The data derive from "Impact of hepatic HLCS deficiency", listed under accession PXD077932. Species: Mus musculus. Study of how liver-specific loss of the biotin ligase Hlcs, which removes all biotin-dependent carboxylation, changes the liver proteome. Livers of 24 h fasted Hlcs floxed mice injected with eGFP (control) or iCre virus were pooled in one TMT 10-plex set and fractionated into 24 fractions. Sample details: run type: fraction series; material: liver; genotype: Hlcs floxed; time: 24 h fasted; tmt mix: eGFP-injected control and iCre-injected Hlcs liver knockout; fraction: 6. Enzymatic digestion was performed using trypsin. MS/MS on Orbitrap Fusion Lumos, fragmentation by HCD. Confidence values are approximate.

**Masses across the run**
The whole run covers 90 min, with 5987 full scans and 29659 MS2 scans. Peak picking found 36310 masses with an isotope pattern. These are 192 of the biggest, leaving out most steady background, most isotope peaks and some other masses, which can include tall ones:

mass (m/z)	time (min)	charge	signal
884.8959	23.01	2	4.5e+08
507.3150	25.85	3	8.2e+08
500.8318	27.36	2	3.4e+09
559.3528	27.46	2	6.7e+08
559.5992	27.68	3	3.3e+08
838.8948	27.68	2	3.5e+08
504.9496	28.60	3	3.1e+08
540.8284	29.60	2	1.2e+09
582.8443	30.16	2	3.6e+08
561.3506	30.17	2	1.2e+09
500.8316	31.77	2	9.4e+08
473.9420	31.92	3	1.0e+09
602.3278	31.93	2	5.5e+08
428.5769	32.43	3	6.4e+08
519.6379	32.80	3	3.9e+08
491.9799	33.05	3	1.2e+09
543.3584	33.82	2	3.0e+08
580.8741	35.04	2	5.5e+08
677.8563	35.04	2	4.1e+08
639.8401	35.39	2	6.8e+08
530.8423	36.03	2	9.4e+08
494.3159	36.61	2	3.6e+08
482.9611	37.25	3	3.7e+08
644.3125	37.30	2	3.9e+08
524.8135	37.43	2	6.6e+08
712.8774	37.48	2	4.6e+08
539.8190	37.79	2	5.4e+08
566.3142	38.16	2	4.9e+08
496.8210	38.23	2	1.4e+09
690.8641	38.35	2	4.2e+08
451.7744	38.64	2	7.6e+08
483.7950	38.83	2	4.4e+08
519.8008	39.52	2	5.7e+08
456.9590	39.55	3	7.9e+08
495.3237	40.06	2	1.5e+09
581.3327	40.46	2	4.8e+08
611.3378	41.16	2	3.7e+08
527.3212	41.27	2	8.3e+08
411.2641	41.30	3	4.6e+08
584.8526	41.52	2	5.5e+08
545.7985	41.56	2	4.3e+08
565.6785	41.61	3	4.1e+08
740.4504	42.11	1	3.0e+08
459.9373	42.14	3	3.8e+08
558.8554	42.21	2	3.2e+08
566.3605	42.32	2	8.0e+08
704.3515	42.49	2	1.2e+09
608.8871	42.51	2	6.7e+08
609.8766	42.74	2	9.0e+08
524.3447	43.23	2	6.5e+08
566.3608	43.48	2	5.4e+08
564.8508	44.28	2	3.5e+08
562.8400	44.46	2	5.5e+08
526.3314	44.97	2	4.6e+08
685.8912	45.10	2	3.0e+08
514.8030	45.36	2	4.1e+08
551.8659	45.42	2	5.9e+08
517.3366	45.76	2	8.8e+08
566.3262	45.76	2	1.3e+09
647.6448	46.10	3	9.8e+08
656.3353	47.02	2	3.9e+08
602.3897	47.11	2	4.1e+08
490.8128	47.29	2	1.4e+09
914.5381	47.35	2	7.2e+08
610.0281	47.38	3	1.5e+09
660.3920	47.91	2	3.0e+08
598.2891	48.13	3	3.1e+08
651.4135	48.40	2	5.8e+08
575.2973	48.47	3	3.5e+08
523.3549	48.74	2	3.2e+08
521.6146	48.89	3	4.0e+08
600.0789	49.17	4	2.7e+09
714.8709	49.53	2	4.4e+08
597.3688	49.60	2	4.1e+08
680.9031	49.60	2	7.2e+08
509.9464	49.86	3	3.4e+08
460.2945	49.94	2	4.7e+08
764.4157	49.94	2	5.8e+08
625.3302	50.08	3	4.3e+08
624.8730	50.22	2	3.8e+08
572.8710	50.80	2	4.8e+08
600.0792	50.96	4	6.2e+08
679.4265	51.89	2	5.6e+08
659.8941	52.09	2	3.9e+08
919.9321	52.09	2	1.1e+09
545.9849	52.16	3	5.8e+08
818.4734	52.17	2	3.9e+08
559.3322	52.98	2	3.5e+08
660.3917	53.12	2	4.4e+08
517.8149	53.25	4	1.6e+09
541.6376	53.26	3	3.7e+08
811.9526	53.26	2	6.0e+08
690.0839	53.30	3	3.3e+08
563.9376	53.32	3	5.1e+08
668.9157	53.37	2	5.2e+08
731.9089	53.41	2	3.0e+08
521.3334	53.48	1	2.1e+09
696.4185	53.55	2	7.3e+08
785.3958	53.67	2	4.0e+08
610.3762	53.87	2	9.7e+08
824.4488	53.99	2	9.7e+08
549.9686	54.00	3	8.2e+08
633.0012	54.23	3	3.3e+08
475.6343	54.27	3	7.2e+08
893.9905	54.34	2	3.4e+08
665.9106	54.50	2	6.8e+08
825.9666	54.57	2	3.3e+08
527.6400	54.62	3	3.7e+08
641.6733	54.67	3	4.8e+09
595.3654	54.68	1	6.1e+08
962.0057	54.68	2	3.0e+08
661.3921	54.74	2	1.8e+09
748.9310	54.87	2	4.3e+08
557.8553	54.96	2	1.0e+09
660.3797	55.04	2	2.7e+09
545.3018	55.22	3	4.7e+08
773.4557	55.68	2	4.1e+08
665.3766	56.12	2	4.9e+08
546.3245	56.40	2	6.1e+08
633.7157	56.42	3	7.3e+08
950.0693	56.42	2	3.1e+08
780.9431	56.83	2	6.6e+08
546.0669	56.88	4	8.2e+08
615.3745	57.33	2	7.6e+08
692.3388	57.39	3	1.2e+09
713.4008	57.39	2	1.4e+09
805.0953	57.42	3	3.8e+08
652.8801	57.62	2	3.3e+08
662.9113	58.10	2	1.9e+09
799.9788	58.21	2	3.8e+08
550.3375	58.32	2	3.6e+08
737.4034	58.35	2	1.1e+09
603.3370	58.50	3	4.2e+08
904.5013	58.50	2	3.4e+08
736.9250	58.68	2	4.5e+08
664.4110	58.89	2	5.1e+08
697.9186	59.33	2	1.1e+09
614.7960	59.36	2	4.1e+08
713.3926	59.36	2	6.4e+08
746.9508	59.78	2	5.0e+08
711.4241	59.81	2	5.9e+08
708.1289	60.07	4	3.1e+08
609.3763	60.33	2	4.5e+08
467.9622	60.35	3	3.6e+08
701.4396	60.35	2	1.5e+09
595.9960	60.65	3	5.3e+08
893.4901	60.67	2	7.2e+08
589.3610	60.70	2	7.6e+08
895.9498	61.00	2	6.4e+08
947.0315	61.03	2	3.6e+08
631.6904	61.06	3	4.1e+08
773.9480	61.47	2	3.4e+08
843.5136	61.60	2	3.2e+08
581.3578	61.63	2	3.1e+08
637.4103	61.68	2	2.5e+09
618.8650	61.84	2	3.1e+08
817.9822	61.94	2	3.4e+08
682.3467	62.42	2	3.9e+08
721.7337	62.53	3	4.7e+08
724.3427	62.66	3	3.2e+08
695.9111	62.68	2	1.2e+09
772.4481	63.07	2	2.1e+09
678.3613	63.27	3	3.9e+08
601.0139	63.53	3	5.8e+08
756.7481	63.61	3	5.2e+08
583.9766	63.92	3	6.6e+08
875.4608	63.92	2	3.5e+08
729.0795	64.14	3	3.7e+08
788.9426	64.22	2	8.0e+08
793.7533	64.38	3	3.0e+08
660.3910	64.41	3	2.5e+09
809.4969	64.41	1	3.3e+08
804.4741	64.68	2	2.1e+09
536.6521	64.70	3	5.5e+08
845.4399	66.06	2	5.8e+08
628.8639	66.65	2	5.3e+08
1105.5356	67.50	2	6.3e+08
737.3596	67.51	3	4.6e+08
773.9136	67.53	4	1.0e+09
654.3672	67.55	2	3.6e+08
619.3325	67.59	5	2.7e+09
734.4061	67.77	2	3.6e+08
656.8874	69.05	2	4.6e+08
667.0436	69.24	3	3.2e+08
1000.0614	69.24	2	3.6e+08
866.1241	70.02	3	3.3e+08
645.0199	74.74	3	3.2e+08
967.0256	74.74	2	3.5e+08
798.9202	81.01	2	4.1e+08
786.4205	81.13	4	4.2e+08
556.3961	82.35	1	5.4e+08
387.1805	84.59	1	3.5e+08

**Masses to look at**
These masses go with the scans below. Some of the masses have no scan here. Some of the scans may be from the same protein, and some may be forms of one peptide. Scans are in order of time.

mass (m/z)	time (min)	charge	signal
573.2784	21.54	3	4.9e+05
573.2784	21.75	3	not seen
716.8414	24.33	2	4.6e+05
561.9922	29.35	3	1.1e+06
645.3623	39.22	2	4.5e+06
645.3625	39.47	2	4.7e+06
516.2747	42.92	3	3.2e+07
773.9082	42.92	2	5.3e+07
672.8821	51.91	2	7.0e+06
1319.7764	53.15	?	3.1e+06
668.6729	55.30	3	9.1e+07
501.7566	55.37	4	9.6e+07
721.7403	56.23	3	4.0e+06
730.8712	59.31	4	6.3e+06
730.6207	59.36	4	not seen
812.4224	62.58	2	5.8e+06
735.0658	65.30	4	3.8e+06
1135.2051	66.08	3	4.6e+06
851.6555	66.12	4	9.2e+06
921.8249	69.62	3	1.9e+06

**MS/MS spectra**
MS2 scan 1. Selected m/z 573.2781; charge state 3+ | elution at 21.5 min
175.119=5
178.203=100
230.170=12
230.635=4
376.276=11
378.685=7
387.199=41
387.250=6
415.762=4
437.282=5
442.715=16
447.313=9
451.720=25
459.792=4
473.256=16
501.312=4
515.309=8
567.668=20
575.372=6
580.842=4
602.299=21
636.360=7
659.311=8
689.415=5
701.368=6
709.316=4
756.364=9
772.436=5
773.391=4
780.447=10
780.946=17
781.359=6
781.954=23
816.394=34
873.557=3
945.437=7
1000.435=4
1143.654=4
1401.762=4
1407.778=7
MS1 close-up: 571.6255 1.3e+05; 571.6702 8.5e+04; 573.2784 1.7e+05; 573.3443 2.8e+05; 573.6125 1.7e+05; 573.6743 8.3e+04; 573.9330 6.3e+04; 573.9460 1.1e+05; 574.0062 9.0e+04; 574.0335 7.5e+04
Fragment ions: y1 = 175.119, y3²⁺ = 230.635, y6 = 773.391, y6²⁺ = 387.199, y7²⁺ = 451.720, y12²⁺ = 709.316, b3 = 473.256, b4 = 602.299, b5 = 701.368, b6 = 816.394, b7 = 945.437, y5-NH3 = 659.311, y6-NH3 = 756.364, y6-NH3²⁺ = 378.685, y7-H2O²⁺ = 442.715, y8-NH3 = 1000.435, whole tag = 230.170
Call: (+229.16)-AGDEVDEPSERER
Match confidence: 99%
From: Zinc finger protein 512 (Znf512, Q69Z99)

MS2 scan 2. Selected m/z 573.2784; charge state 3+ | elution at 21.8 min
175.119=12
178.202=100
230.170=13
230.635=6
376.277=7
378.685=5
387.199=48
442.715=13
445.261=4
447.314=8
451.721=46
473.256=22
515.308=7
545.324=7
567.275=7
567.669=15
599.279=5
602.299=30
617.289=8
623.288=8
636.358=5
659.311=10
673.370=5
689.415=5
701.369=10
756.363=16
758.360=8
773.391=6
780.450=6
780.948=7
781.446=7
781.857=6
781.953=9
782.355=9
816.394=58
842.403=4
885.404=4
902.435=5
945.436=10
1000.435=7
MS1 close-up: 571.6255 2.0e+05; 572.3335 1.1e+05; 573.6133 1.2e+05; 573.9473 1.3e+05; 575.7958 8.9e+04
The same precursor as scan 1 and at about the same time. The peaks in common include that scan's b5, b6, b7, y1, y3²⁺, y6, y6²⁺ and y7²⁺.
Fragment ions: y1 = 175.119, y3²⁺ = 230.635, y6 = 773.391, y6²⁺ = 387.199, y7 = 902.435, y7²⁺ = 451.721, y10²⁺ = 623.288, b3 = 473.256, b4 = 602.299, b5 = 701.369, b6 = 816.394, b7 = 945.436, y5-NH3 = 659.311, y6-NH3 = 756.363, y6-NH3²⁺ = 378.685, y7-NH3 = 885.404, y7-H2O²⁺ = 442.715, y8-NH3 = 1000.435, a3 = 445.261, a5 = 673.370, precursor-H2O³⁺ = 567.275, internal PSERE = 599.279, whole tag = 230.170
Call: (+229.16)-AGDEVDEPSERER
Match confidence: 99%
From: Zinc finger protein 512 (Znf512, Q69Z99)

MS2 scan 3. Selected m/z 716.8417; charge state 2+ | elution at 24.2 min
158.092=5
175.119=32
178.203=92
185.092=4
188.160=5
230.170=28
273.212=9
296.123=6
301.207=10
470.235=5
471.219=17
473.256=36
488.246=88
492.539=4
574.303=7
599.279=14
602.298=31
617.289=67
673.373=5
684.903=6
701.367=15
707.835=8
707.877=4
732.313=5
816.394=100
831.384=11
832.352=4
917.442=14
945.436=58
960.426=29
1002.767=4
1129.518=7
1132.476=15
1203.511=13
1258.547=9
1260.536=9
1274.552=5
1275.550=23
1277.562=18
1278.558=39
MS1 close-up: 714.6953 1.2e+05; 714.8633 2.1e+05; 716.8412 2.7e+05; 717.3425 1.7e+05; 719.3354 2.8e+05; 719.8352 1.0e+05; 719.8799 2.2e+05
Against scan 1, the neutral mass is about 285.14 Da lighter. The peaks in common include scan 1's b3, b4, b5, b6, b7 and y1. Moved by the same mass: scan 1's y6 to 488.246 (y4 here).
Fragment ions: y1 = 175.119, y4 = 488.246, y5 = 617.289, y6 = 732.313, y7 = 831.384, y8 = 960.426, y10 = 1132.476, b1 = 301.207, b3 = 473.256, b4 = 602.298, b5 = 701.367, b6 = 816.394, b7 = 945.436, b9 = 1129.518, y1-NH3 = 158.092, y4-H2O = 470.235, y4-NH3 = 471.219, y5-H2O = 599.279, a1 = 273.212, a4 = 574.303, a5 = 673.373, a7 = 917.442, precursor-H2O²⁺ = 707.835, internal PS = 185.092, whole tag = 230.170
Call: (+229.16)-AGDEVDEPSER
Match confidence: 99%
From: Zinc finger protein 512 (Znf512, Q69Z99)

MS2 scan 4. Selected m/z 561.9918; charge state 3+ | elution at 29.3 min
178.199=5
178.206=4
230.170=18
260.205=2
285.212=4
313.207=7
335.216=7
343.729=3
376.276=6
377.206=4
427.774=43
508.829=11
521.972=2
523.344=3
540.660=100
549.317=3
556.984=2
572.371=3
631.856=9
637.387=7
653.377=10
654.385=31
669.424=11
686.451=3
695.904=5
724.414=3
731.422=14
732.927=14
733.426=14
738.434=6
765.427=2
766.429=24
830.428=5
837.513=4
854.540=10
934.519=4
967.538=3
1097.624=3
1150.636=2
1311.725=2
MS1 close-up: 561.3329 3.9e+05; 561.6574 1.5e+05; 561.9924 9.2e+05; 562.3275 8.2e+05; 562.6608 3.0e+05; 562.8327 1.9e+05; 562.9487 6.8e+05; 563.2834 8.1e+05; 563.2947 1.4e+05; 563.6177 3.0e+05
Fragment ions: y1 = 376.276, y4 = 686.451, y4²⁺ = 343.729, y6 = 854.540, y6²⁺ = 427.774, y8 = 1097.624, y8²⁺ = 549.317, y10²⁺ = 654.385, b1 = 377.206, b5 = 830.428, y3-NH3 = 572.371, y4-NH3 = 669.424, y4-NH3²⁺ = 335.216, y6-NH3 = 837.513, b3-CH4SO = 523.344, b4-CH4SO = 637.387, b5-CH4SO = 766.429, b7-CH4SO = 934.519, precursor-CH4SO³⁺ = 540.660, whole tag = 230.170
Call: (+229.16)-M(+15.99)PINEPAPGRK(+229.16)
Match confidence: 99%
From: 4-hydroxyphenylpyruvate dioxygenase (Hpd, P49429)

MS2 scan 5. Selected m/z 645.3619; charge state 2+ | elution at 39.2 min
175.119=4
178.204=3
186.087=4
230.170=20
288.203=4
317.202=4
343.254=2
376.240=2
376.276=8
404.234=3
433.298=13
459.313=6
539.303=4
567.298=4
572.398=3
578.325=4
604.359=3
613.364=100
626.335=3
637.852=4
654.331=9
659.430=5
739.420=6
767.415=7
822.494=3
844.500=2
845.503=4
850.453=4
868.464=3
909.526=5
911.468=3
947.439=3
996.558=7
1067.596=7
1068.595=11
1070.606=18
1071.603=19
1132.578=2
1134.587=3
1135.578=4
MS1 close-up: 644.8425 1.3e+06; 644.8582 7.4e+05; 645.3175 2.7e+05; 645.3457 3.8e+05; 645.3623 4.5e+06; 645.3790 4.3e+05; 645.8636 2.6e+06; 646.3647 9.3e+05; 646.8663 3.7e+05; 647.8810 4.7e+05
Fragment ions: y1 = 376.276, b1 = 317.202, b2 = 404.234, b3 = 567.298, b4 = 654.331, b5 = 767.415, y2-CH4SO = 459.313, y3-CH4SO = 572.398, y4-CH4SO = 659.430, y5-CH4SO = 822.494, y6-CH4SO = 909.526, b6-CH4SO = 850.453, a2 = 376.240, a3 = 539.303, a4 = 626.335, a5 = 739.420, precursor-CH4SO²⁺ = 613.364, whole tag = 230.170
Call: (+229.16)-SSYSLM(+15.99)K(+229.16)
Match confidence: 90%
From: Macrophage mannose receptor 1 (Mrc1, Q61830)

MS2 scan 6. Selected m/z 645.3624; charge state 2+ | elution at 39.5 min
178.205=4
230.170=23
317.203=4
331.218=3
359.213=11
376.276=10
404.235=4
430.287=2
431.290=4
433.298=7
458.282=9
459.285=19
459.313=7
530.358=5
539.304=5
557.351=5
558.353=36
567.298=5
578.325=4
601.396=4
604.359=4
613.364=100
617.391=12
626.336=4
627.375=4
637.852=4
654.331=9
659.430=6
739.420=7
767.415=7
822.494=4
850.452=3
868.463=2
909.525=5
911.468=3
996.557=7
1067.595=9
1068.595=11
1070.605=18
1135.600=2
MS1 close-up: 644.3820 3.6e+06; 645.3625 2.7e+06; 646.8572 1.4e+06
The same precursor as scan 5 and at about the same time. The peaks in common include scan 5's b1, b2, b3, b4, b5 and y1.
Fragment ions: y1 = 376.276, b1 = 317.203, b2 = 404.235, b3 = 567.298, b4 = 654.331, b5 = 767.415, y2-CH4SO = 459.313, y4-CH4SO = 659.430, y5-CH4SO = 822.494, y6-CH4SO = 909.525, b6-CH4SO = 850.452, a3 = 539.304, a4 = 626.336, a5 = 739.420, precursor-CH4SO²⁺ = 613.364, whole tag = 230.170
Call: (+229.16)-SSYSLM(+15.99)K(+229.16)
Match confidence: 90%
From: Macrophage mannose receptor 1 (Mrc1, Q61830)

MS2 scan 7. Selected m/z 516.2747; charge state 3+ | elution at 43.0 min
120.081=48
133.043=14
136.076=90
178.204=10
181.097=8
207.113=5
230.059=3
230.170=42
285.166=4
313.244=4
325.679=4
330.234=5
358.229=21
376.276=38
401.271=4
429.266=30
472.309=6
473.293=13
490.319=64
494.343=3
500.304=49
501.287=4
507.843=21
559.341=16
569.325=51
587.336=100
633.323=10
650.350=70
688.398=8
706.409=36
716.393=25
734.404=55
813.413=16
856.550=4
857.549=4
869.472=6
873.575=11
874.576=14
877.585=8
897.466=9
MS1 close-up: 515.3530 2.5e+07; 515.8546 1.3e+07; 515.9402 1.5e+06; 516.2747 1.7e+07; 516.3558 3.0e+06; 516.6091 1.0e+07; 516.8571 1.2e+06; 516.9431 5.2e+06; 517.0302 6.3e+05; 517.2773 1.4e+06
Fragment ions: y1 = 376.276, y2 = 490.319, y3 = 650.350, y3²⁺ = 325.679, y4 = 813.413, b1 = 358.229, b2 = 429.266, b3 = 500.304, b4 = 587.336, b5 = 734.404, b6 = 897.466, y2-NH3 = 473.293, y3-NH3 = 633.323, b4-H2O = 569.325, b5-H2O = 716.393, a1 = 330.234, a2 = 401.271, a3 = 472.309, a4 = 559.341, a5 = 706.409, a6 = 869.472, immonium F = 120.081, immonium C(cam) = 133.043, immonium Y = 136.076, whole tag = 230.170
Call: (+229.16)-QAASFYC(+57.02)NK(+229.16)
Match confidence: 99%
From: 4-hydroxyphenylpyruvate dioxygenase (Hpd, P49429)

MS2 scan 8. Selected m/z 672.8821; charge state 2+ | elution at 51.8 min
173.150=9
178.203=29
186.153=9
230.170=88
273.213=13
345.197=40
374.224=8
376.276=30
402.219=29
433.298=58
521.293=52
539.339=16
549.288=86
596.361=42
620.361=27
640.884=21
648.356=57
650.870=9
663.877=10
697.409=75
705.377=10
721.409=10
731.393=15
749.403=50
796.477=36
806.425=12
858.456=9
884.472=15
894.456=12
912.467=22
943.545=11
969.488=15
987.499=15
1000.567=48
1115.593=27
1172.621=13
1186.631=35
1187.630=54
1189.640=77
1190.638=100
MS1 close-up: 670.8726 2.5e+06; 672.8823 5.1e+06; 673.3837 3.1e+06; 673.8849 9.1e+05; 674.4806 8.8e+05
Fragment ions: y1 = 376.276, y2 = 433.298, y3 = 596.361, y4 = 697.409, y5 = 796.477, y6 = 943.545, y7 = 1000.567, b1 = 345.197, b2 = 402.219, b3 = 549.288, b4 = 648.356, b5 = 749.403, b6 = 912.467, b7 = 969.488, b5-H2O = 731.393, b6-H2O = 894.456, a2 = 374.224, a3 = 521.293, a4 = 620.361, a5 = 721.409, a6 = 884.472, precursor-H2O²⁺ = 663.877, whole tag = 230.170
Call: (+229.16)-DGFVTYGK(+229.16)
Match confidence: 99%
From: Macrophage mannose receptor 1 (Mrc1, Q61830)

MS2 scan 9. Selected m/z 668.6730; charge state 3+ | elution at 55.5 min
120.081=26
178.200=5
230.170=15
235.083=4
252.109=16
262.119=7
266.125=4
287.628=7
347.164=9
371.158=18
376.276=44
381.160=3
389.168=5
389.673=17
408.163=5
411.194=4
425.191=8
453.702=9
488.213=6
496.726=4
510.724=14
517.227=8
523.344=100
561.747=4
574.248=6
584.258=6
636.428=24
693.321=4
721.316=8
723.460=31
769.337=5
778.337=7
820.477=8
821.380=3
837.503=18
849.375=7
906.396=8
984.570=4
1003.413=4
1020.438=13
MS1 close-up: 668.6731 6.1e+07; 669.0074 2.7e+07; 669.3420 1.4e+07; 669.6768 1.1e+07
Fragment ions: y1 = 376.276, y2 = 523.344, y3 = 636.428, y4 = 723.460, y5 = 837.503, y6 = 984.570, b2 = 252.109, b3 = 389.168, b4 = 517.227, b5 = 574.248, b5²⁺ = 287.628, b6 = 721.316, b7 = 778.337, b7²⁺ = 389.673, b8 = 849.375, b8²⁺ = 425.191, b9 = 906.396, b9²⁺ = 453.702, b10 = 1020.438, b10²⁺ = 510.724, b11²⁺ = 584.258, y5-NH3 = 820.477, b2-NH3 = 235.083, b3-H2O = 371.158, b7-NH3²⁺ = 381.160, b10-NH3 = 1003.413, a6 = 693.321, a8 = 821.380, internal NF = 262.119, internal HQ = 266.125, immonium F = 120.081, whole tag = 230.170
Call: HNHQGFGAGNFNSLFK(+229.16)
Match confidence: 99%
From: 4-hydroxyphenylpyruvate dioxygenase (Hpd, P49429)

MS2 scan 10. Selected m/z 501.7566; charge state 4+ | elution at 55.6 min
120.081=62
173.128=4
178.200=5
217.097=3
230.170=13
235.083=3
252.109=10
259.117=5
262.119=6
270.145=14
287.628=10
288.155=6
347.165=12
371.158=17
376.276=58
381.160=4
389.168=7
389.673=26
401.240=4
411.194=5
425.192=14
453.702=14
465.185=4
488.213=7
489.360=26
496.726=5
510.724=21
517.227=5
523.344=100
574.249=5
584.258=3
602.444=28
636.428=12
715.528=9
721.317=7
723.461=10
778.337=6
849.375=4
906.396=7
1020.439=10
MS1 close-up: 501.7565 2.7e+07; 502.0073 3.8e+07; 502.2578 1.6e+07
Same neutral mass as scan 9, in a different charge state and at about the same time. Recurring here: scan 9's b9²⁺, b10, b10²⁺, b11²⁺, y1, y2, y3 and y4.
Fragment ions: y1 = 376.276, y2 = 523.344, y3 = 636.428, y4 = 723.461, b2 = 252.109, b3 = 389.168, b4 = 517.227, b4²⁺ = 259.117, b5 = 574.249, b5²⁺ = 287.628, b6 = 721.317, b7 = 778.337, b7²⁺ = 389.673, b8 = 849.375, b8²⁺ = 425.192, b9 = 906.396, b9²⁺ = 453.702, b10 = 1020.439, b10²⁺ = 510.724, b11²⁺ = 584.258, b2-NH3 = 235.083, b3-H2O = 371.158, b7-NH3²⁺ = 381.160, internal NF = 262.119, immonium F = 120.081, whole tag = 230.170
Call: HNHQGFGAGNFNSLFK(+229.16)
Match confidence: 99%
From: 4-hydroxyphenylpyruvate dioxygenase (Hpd, P49429)

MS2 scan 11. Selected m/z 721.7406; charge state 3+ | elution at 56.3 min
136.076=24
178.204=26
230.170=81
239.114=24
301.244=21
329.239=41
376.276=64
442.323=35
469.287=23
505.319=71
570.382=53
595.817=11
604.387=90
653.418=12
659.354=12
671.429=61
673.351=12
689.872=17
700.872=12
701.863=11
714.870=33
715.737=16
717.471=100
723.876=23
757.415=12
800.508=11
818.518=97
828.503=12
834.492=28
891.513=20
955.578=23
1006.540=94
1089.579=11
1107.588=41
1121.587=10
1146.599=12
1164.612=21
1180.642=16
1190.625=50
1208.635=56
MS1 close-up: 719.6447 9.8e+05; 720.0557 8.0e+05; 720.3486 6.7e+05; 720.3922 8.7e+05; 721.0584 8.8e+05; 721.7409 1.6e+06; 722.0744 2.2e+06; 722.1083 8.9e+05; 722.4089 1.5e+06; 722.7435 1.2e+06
Fragment ions: y1 = 376.276, y2 = 505.319, y3 = 604.387, y4 = 717.471, y5 = 818.518, y6 = 955.578, b1 = 329.239, b2 = 442.323, b3 = 570.382, b4 = 671.429, b5 = 834.492, b6 = 891.513, b7 = 1006.540, b8 = 1107.588, b9 = 1208.635, b10²⁺ = 673.351, b11²⁺ = 723.876, y5-H2O = 800.508, y6-H2O²⁺ = 469.287, b4-H2O = 653.418, b8-H2O = 1089.579, b9-H2O = 1190.625, b11-H2O²⁺ = 714.870, a1 = 301.244, a9 = 1180.642, precursor-H2O³⁺ = 715.737, internal TH = 239.114, immonium Y = 136.076, whole tag = 230.170
Call: (+229.16)-VLQTYGDTTHTLVEK(+229.16)
Match confidence: 99%
From: 4-hydroxyphenylpyruvate dioxygenase (Hpd, P49429)

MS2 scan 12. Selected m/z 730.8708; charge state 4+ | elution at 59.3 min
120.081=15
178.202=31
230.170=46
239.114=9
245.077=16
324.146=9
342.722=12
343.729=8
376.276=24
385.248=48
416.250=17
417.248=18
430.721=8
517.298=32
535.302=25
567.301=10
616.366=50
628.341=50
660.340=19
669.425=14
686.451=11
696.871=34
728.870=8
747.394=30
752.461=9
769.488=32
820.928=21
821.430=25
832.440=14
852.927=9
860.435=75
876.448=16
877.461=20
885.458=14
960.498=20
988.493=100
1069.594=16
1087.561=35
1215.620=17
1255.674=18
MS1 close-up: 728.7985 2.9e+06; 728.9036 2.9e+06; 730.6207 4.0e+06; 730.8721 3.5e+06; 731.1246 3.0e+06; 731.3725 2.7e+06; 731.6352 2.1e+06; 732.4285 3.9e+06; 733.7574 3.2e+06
Fragment ions: y1 = 376.276, y4 = 686.451, y4²⁺ = 343.729, y5²⁺ = 417.248, y8²⁺ = 567.301, y9²⁺ = 660.340, y10²⁺ = 728.870, y12²⁺ = 852.927, b1 = 416.250, b2 = 517.298, b3 = 616.366, b5 = 860.435, b6 = 988.493, b7 = 1087.561, b8 = 1215.620, y4-NH3 = 669.425, y5-CH4SO = 769.488, y5-CH4SO²⁺ = 385.248, y8-CH4SO = 1069.594, y8-CH4SO²⁺ = 535.302, y9-CH4SO = 1255.674, y9-CH4SO²⁺ = 628.341, y10-CH4SO²⁺ = 696.871, y12-CH4SO²⁺ = 820.928, a5 = 832.440, a6 = 960.498, internal TH = 239.114, internal DE = 245.077, internal HW = 324.146, immonium F = 120.081, whole tag = 230.170, y12-CH4SO²⁺+i = 821.430
Call: (+229.16)-WTVDEQVQFTHWNADM(+15.99)PGRK(+229.16) with an M+1 precursor
Match confidence: 99%
From: Macrophage mannose receptor 1 (Mrc1, Q61830)

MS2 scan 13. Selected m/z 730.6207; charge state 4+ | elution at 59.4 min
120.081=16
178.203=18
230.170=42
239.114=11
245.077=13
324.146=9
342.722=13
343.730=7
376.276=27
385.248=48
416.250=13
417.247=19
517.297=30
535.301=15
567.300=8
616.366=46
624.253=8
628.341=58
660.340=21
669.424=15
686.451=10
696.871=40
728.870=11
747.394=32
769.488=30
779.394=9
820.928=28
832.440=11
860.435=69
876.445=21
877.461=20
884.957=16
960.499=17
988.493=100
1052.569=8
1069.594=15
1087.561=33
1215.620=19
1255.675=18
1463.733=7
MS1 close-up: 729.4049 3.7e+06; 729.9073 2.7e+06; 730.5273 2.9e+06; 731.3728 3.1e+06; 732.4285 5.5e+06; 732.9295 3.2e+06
Fragment ions: y1 = 376.276, y4 = 686.451, y4²⁺ = 343.730, y5²⁺ = 417.247, y8²⁺ = 567.300, y9²⁺ = 660.340, y10²⁺ = 728.870, y11²⁺ = 779.394, b1 = 416.250, b2 = 517.297, b3 = 616.366, b5 = 860.435, b6 = 988.493, b7 = 1087.561, b8 = 1215.620, b10 = 1463.733, y4-NH3 = 669.424, y5-CH4SO = 769.488, y5-CH4SO²⁺ = 385.248, y8-CH4SO = 1069.594, y8-CH4SO²⁺ = 535.301, y9-CH4SO = 1255.675, y9-CH4SO²⁺ = 628.341, y10-CH4SO²⁺ = 696.871, y11-CH4SO²⁺ = 747.394, a5 = 832.440, a6 = 960.499, internal TH = 239.114, internal DE = 245.077, internal HW = 324.146, immonium F = 120.081, whole tag = 230.170
Call: (+229.16)-WTVDEQVQFTHWNADM(+15.99)PGRK(+229.16)
Match confidence: 99%
From: Macrophage mannose receptor 1 (Mrc1, Q61830)

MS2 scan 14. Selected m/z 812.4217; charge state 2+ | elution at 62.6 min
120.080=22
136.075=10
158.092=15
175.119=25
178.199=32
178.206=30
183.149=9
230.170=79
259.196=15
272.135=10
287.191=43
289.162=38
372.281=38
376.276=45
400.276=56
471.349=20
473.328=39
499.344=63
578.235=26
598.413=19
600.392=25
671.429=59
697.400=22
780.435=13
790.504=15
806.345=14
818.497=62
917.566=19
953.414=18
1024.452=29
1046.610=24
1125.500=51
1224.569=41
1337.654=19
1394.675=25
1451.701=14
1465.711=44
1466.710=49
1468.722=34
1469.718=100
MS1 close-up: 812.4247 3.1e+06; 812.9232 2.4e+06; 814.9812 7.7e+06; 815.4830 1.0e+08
Fragment ions: y1 = 175.119, y3 = 289.162, y5 = 578.235, y7 = 806.345, y8 = 953.414, y9 = 1024.452, y10 = 1125.500, y11 = 1224.569, y12 = 1337.654, b1 = 287.191, b2 = 400.276, b3 = 499.344, b4 = 600.392, b5 = 671.429, b6 = 818.497, b7 = 917.566, b8 = 1046.610, y1-NH3 = 158.092, y3-NH3 = 272.135, a1 = 259.196, a2 = 372.281, a3 = 471.349, a6 = 790.504, immonium F = 120.080, whole tag = 230.170
Call: (+229.16)-GLVTAFVEC(+57.02)EGGR
Match confidence: 99%
From: Trans-L-3-hydroxyproline dehydratase (L3hypdh, Q9CXA2)

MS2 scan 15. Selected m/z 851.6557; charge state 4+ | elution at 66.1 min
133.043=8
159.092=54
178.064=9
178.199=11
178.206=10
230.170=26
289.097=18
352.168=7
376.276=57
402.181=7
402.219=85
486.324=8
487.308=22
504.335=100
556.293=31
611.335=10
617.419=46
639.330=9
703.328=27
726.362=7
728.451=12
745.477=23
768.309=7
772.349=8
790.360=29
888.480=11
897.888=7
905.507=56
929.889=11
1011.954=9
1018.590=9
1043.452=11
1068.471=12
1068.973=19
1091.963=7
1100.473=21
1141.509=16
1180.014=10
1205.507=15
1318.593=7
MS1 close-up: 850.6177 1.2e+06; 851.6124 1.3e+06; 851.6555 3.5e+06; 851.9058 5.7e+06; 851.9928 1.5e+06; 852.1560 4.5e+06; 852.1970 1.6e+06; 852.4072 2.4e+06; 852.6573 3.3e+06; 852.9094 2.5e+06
Fragment ions: y1 = 376.276, y2 = 504.335, y3 = 617.419, y4 = 745.477, y5 = 905.507, y6 = 1018.590, b2 = 402.219, b4 = 556.293, b5 = 703.328, b6 = 790.360, b9 = 1205.507, b10 = 1318.593, b14²⁺ = 929.889, b16²⁺ = 1043.452, b17²⁺ = 1100.473, y2-H2O = 486.324, y2-NH3 = 487.308, y4-NH3 = 728.451, y5-NH3 = 888.480, b5-CH4SO = 639.330, b6-CH4SO = 726.362, b6-H2O = 772.349, b9-CH4SO = 1141.509, b17-NH3²⁺ = 1091.963, internal C(+57.02)Q = 289.097, internal IC(+57.02)Q = 402.181, immonium C(cam) = 133.043, immonium W = 159.092, whole tag = 230.170
Call: (+229.16)-GDPGM(+15.99)SWNDINC(+57.02)EHLNNWIC(+57.02)QIQK(+229.16)
Match confidence: 99%
From: Macrophage mannose receptor 1 (Mrc1, Q61830)

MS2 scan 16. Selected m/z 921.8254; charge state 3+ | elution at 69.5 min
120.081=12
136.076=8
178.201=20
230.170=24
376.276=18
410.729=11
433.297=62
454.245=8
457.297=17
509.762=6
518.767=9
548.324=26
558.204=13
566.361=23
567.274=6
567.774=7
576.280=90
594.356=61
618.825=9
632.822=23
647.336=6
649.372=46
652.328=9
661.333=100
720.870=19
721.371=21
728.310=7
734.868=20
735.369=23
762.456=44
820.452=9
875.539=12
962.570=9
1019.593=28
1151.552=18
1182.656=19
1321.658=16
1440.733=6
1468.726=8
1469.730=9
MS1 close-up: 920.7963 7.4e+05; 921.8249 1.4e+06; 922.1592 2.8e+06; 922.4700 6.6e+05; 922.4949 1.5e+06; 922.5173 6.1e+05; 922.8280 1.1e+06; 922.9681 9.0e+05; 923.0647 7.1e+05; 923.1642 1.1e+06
Fragment ions: y1 = 376.276, y2 = 433.297, y3 = 548.324, y4 = 649.372, y5 = 762.456, y6 = 875.539, y7 = 962.570, y8 = 1019.593, y9 = 1182.656, b2 = 457.297, b3 = 594.356, b5 = 820.452, b5²⁺ = 410.729, b6²⁺ = 454.245, b7²⁺ = 518.767, b8 = 1151.552, b8²⁺ = 576.280, b9²⁺ = 632.822, b10 = 1321.658, b10²⁺ = 661.333, b11 = 1468.726, b11²⁺ = 734.868, b7-H2O²⁺ = 509.762, b8-H2O²⁺ = 567.274, b10-H2O²⁺ = 652.328, a3 = 566.361, a11 = 1440.733, internal PESED = 558.204, immonium F = 120.081, immonium Y = 136.076, whole tag = 230.170, b8-H2O²⁺+i = 567.774, b11²⁺+i = 735.369, b11+i = 1469.730
Call: (+229.16)-INHPESEDLGFLYGSILTDGK(+229.16)
Match confidence: 99%
From: Trans-L-3-hydroxyproline dehydratase (L3hypdh, Q9CXA2)

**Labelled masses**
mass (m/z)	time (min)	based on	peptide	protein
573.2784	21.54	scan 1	(+229.16)-AGDEVDEPSERER	Znf512
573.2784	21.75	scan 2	(+229.16)-AGDEVDEPSERER	Znf512
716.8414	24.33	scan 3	(+229.16)-AGDEVDEPSER	Znf512
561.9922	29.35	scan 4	(+229.16)-M(+15.99)PINEPAPGRK(+229.16)	Hpd
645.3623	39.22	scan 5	(+229.16)-SSYSLM(+15.99)K(+229.16)	Mrc1
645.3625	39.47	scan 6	(+229.16)-SSYSLM(+15.99)K(+229.16)	Mrc1
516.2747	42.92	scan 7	(+229.16)-QAASFYC(+57.02)NK(+229.16)	Hpd
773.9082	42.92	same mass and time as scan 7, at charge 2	(+229.16)-QAASFYC(+57.02)NK(+229.16)	Hpd
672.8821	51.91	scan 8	(+229.16)-DGFVTYGK(+229.16)	Mrc1
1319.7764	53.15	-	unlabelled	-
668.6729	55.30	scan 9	HNHQGFGAGNFNSLFK(+229.16)	Hpd
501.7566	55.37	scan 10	HNHQGFGAGNFNSLFK(+229.16)	Hpd
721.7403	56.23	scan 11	(+229.16)-VLQTYGDTTHTLVEK(+229.16)	Hpd
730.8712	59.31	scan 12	(+229.16)-WTVDEQVQFTHWNADM(+15.99)PGRK(+229.16) with an M+1 precursor	Mrc1
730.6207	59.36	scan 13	(+229.16)-WTVDEQVQFTHWNADM(+15.99)PGRK(+229.16)	Mrc1
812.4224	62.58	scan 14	(+229.16)-GLVTAFVEC(+57.02)EGGR	L3hypdh
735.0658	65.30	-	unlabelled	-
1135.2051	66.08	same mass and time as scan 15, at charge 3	(+229.16)-GDPGM(+15.99)SWNDINC(+57.02)EHLNNWIC(+57.02)QIQK(+229.16)	Mrc1
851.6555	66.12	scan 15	(+229.16)-GDPGM(+15.99)SWNDINC(+57.02)EHLNNWIC(+57.02)QIQK(+229.16)	Mrc1
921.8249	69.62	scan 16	(+229.16)-INHPESEDLGFLYGSILTDGK(+229.16)	L3hypdh

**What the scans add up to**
- Scans 1, 2 and 3: 2 peptides of Zinc finger protein 512 (Znf512, Q69Z99). These scans cover residues 231-243 of its 562 residues.
- Scans 4, 7, 9, 10 and 11: 4 peptides of 4-hydroxyphenylpyruvate dioxygenase (Hpd, P49429). These scans cover residues 31-39, 135-149, 238-248 and 354-369 of its 393 residues.
- Scans 5, 6, 8, 12, 13 and 15: 4 peptides of Macrophage mannose receptor 1 (Mrc1, Q61830). These scans cover residues 578-597, 758-781 and 1096-1110 of its 1456 residues.
- Scans 14 and 16: 2 peptides of Trans-L-3-hydroxyproline dehydratase (L3hypdh, Q9CXA2). These scans cover residues 140-152 and 229-249 of its 354 residues.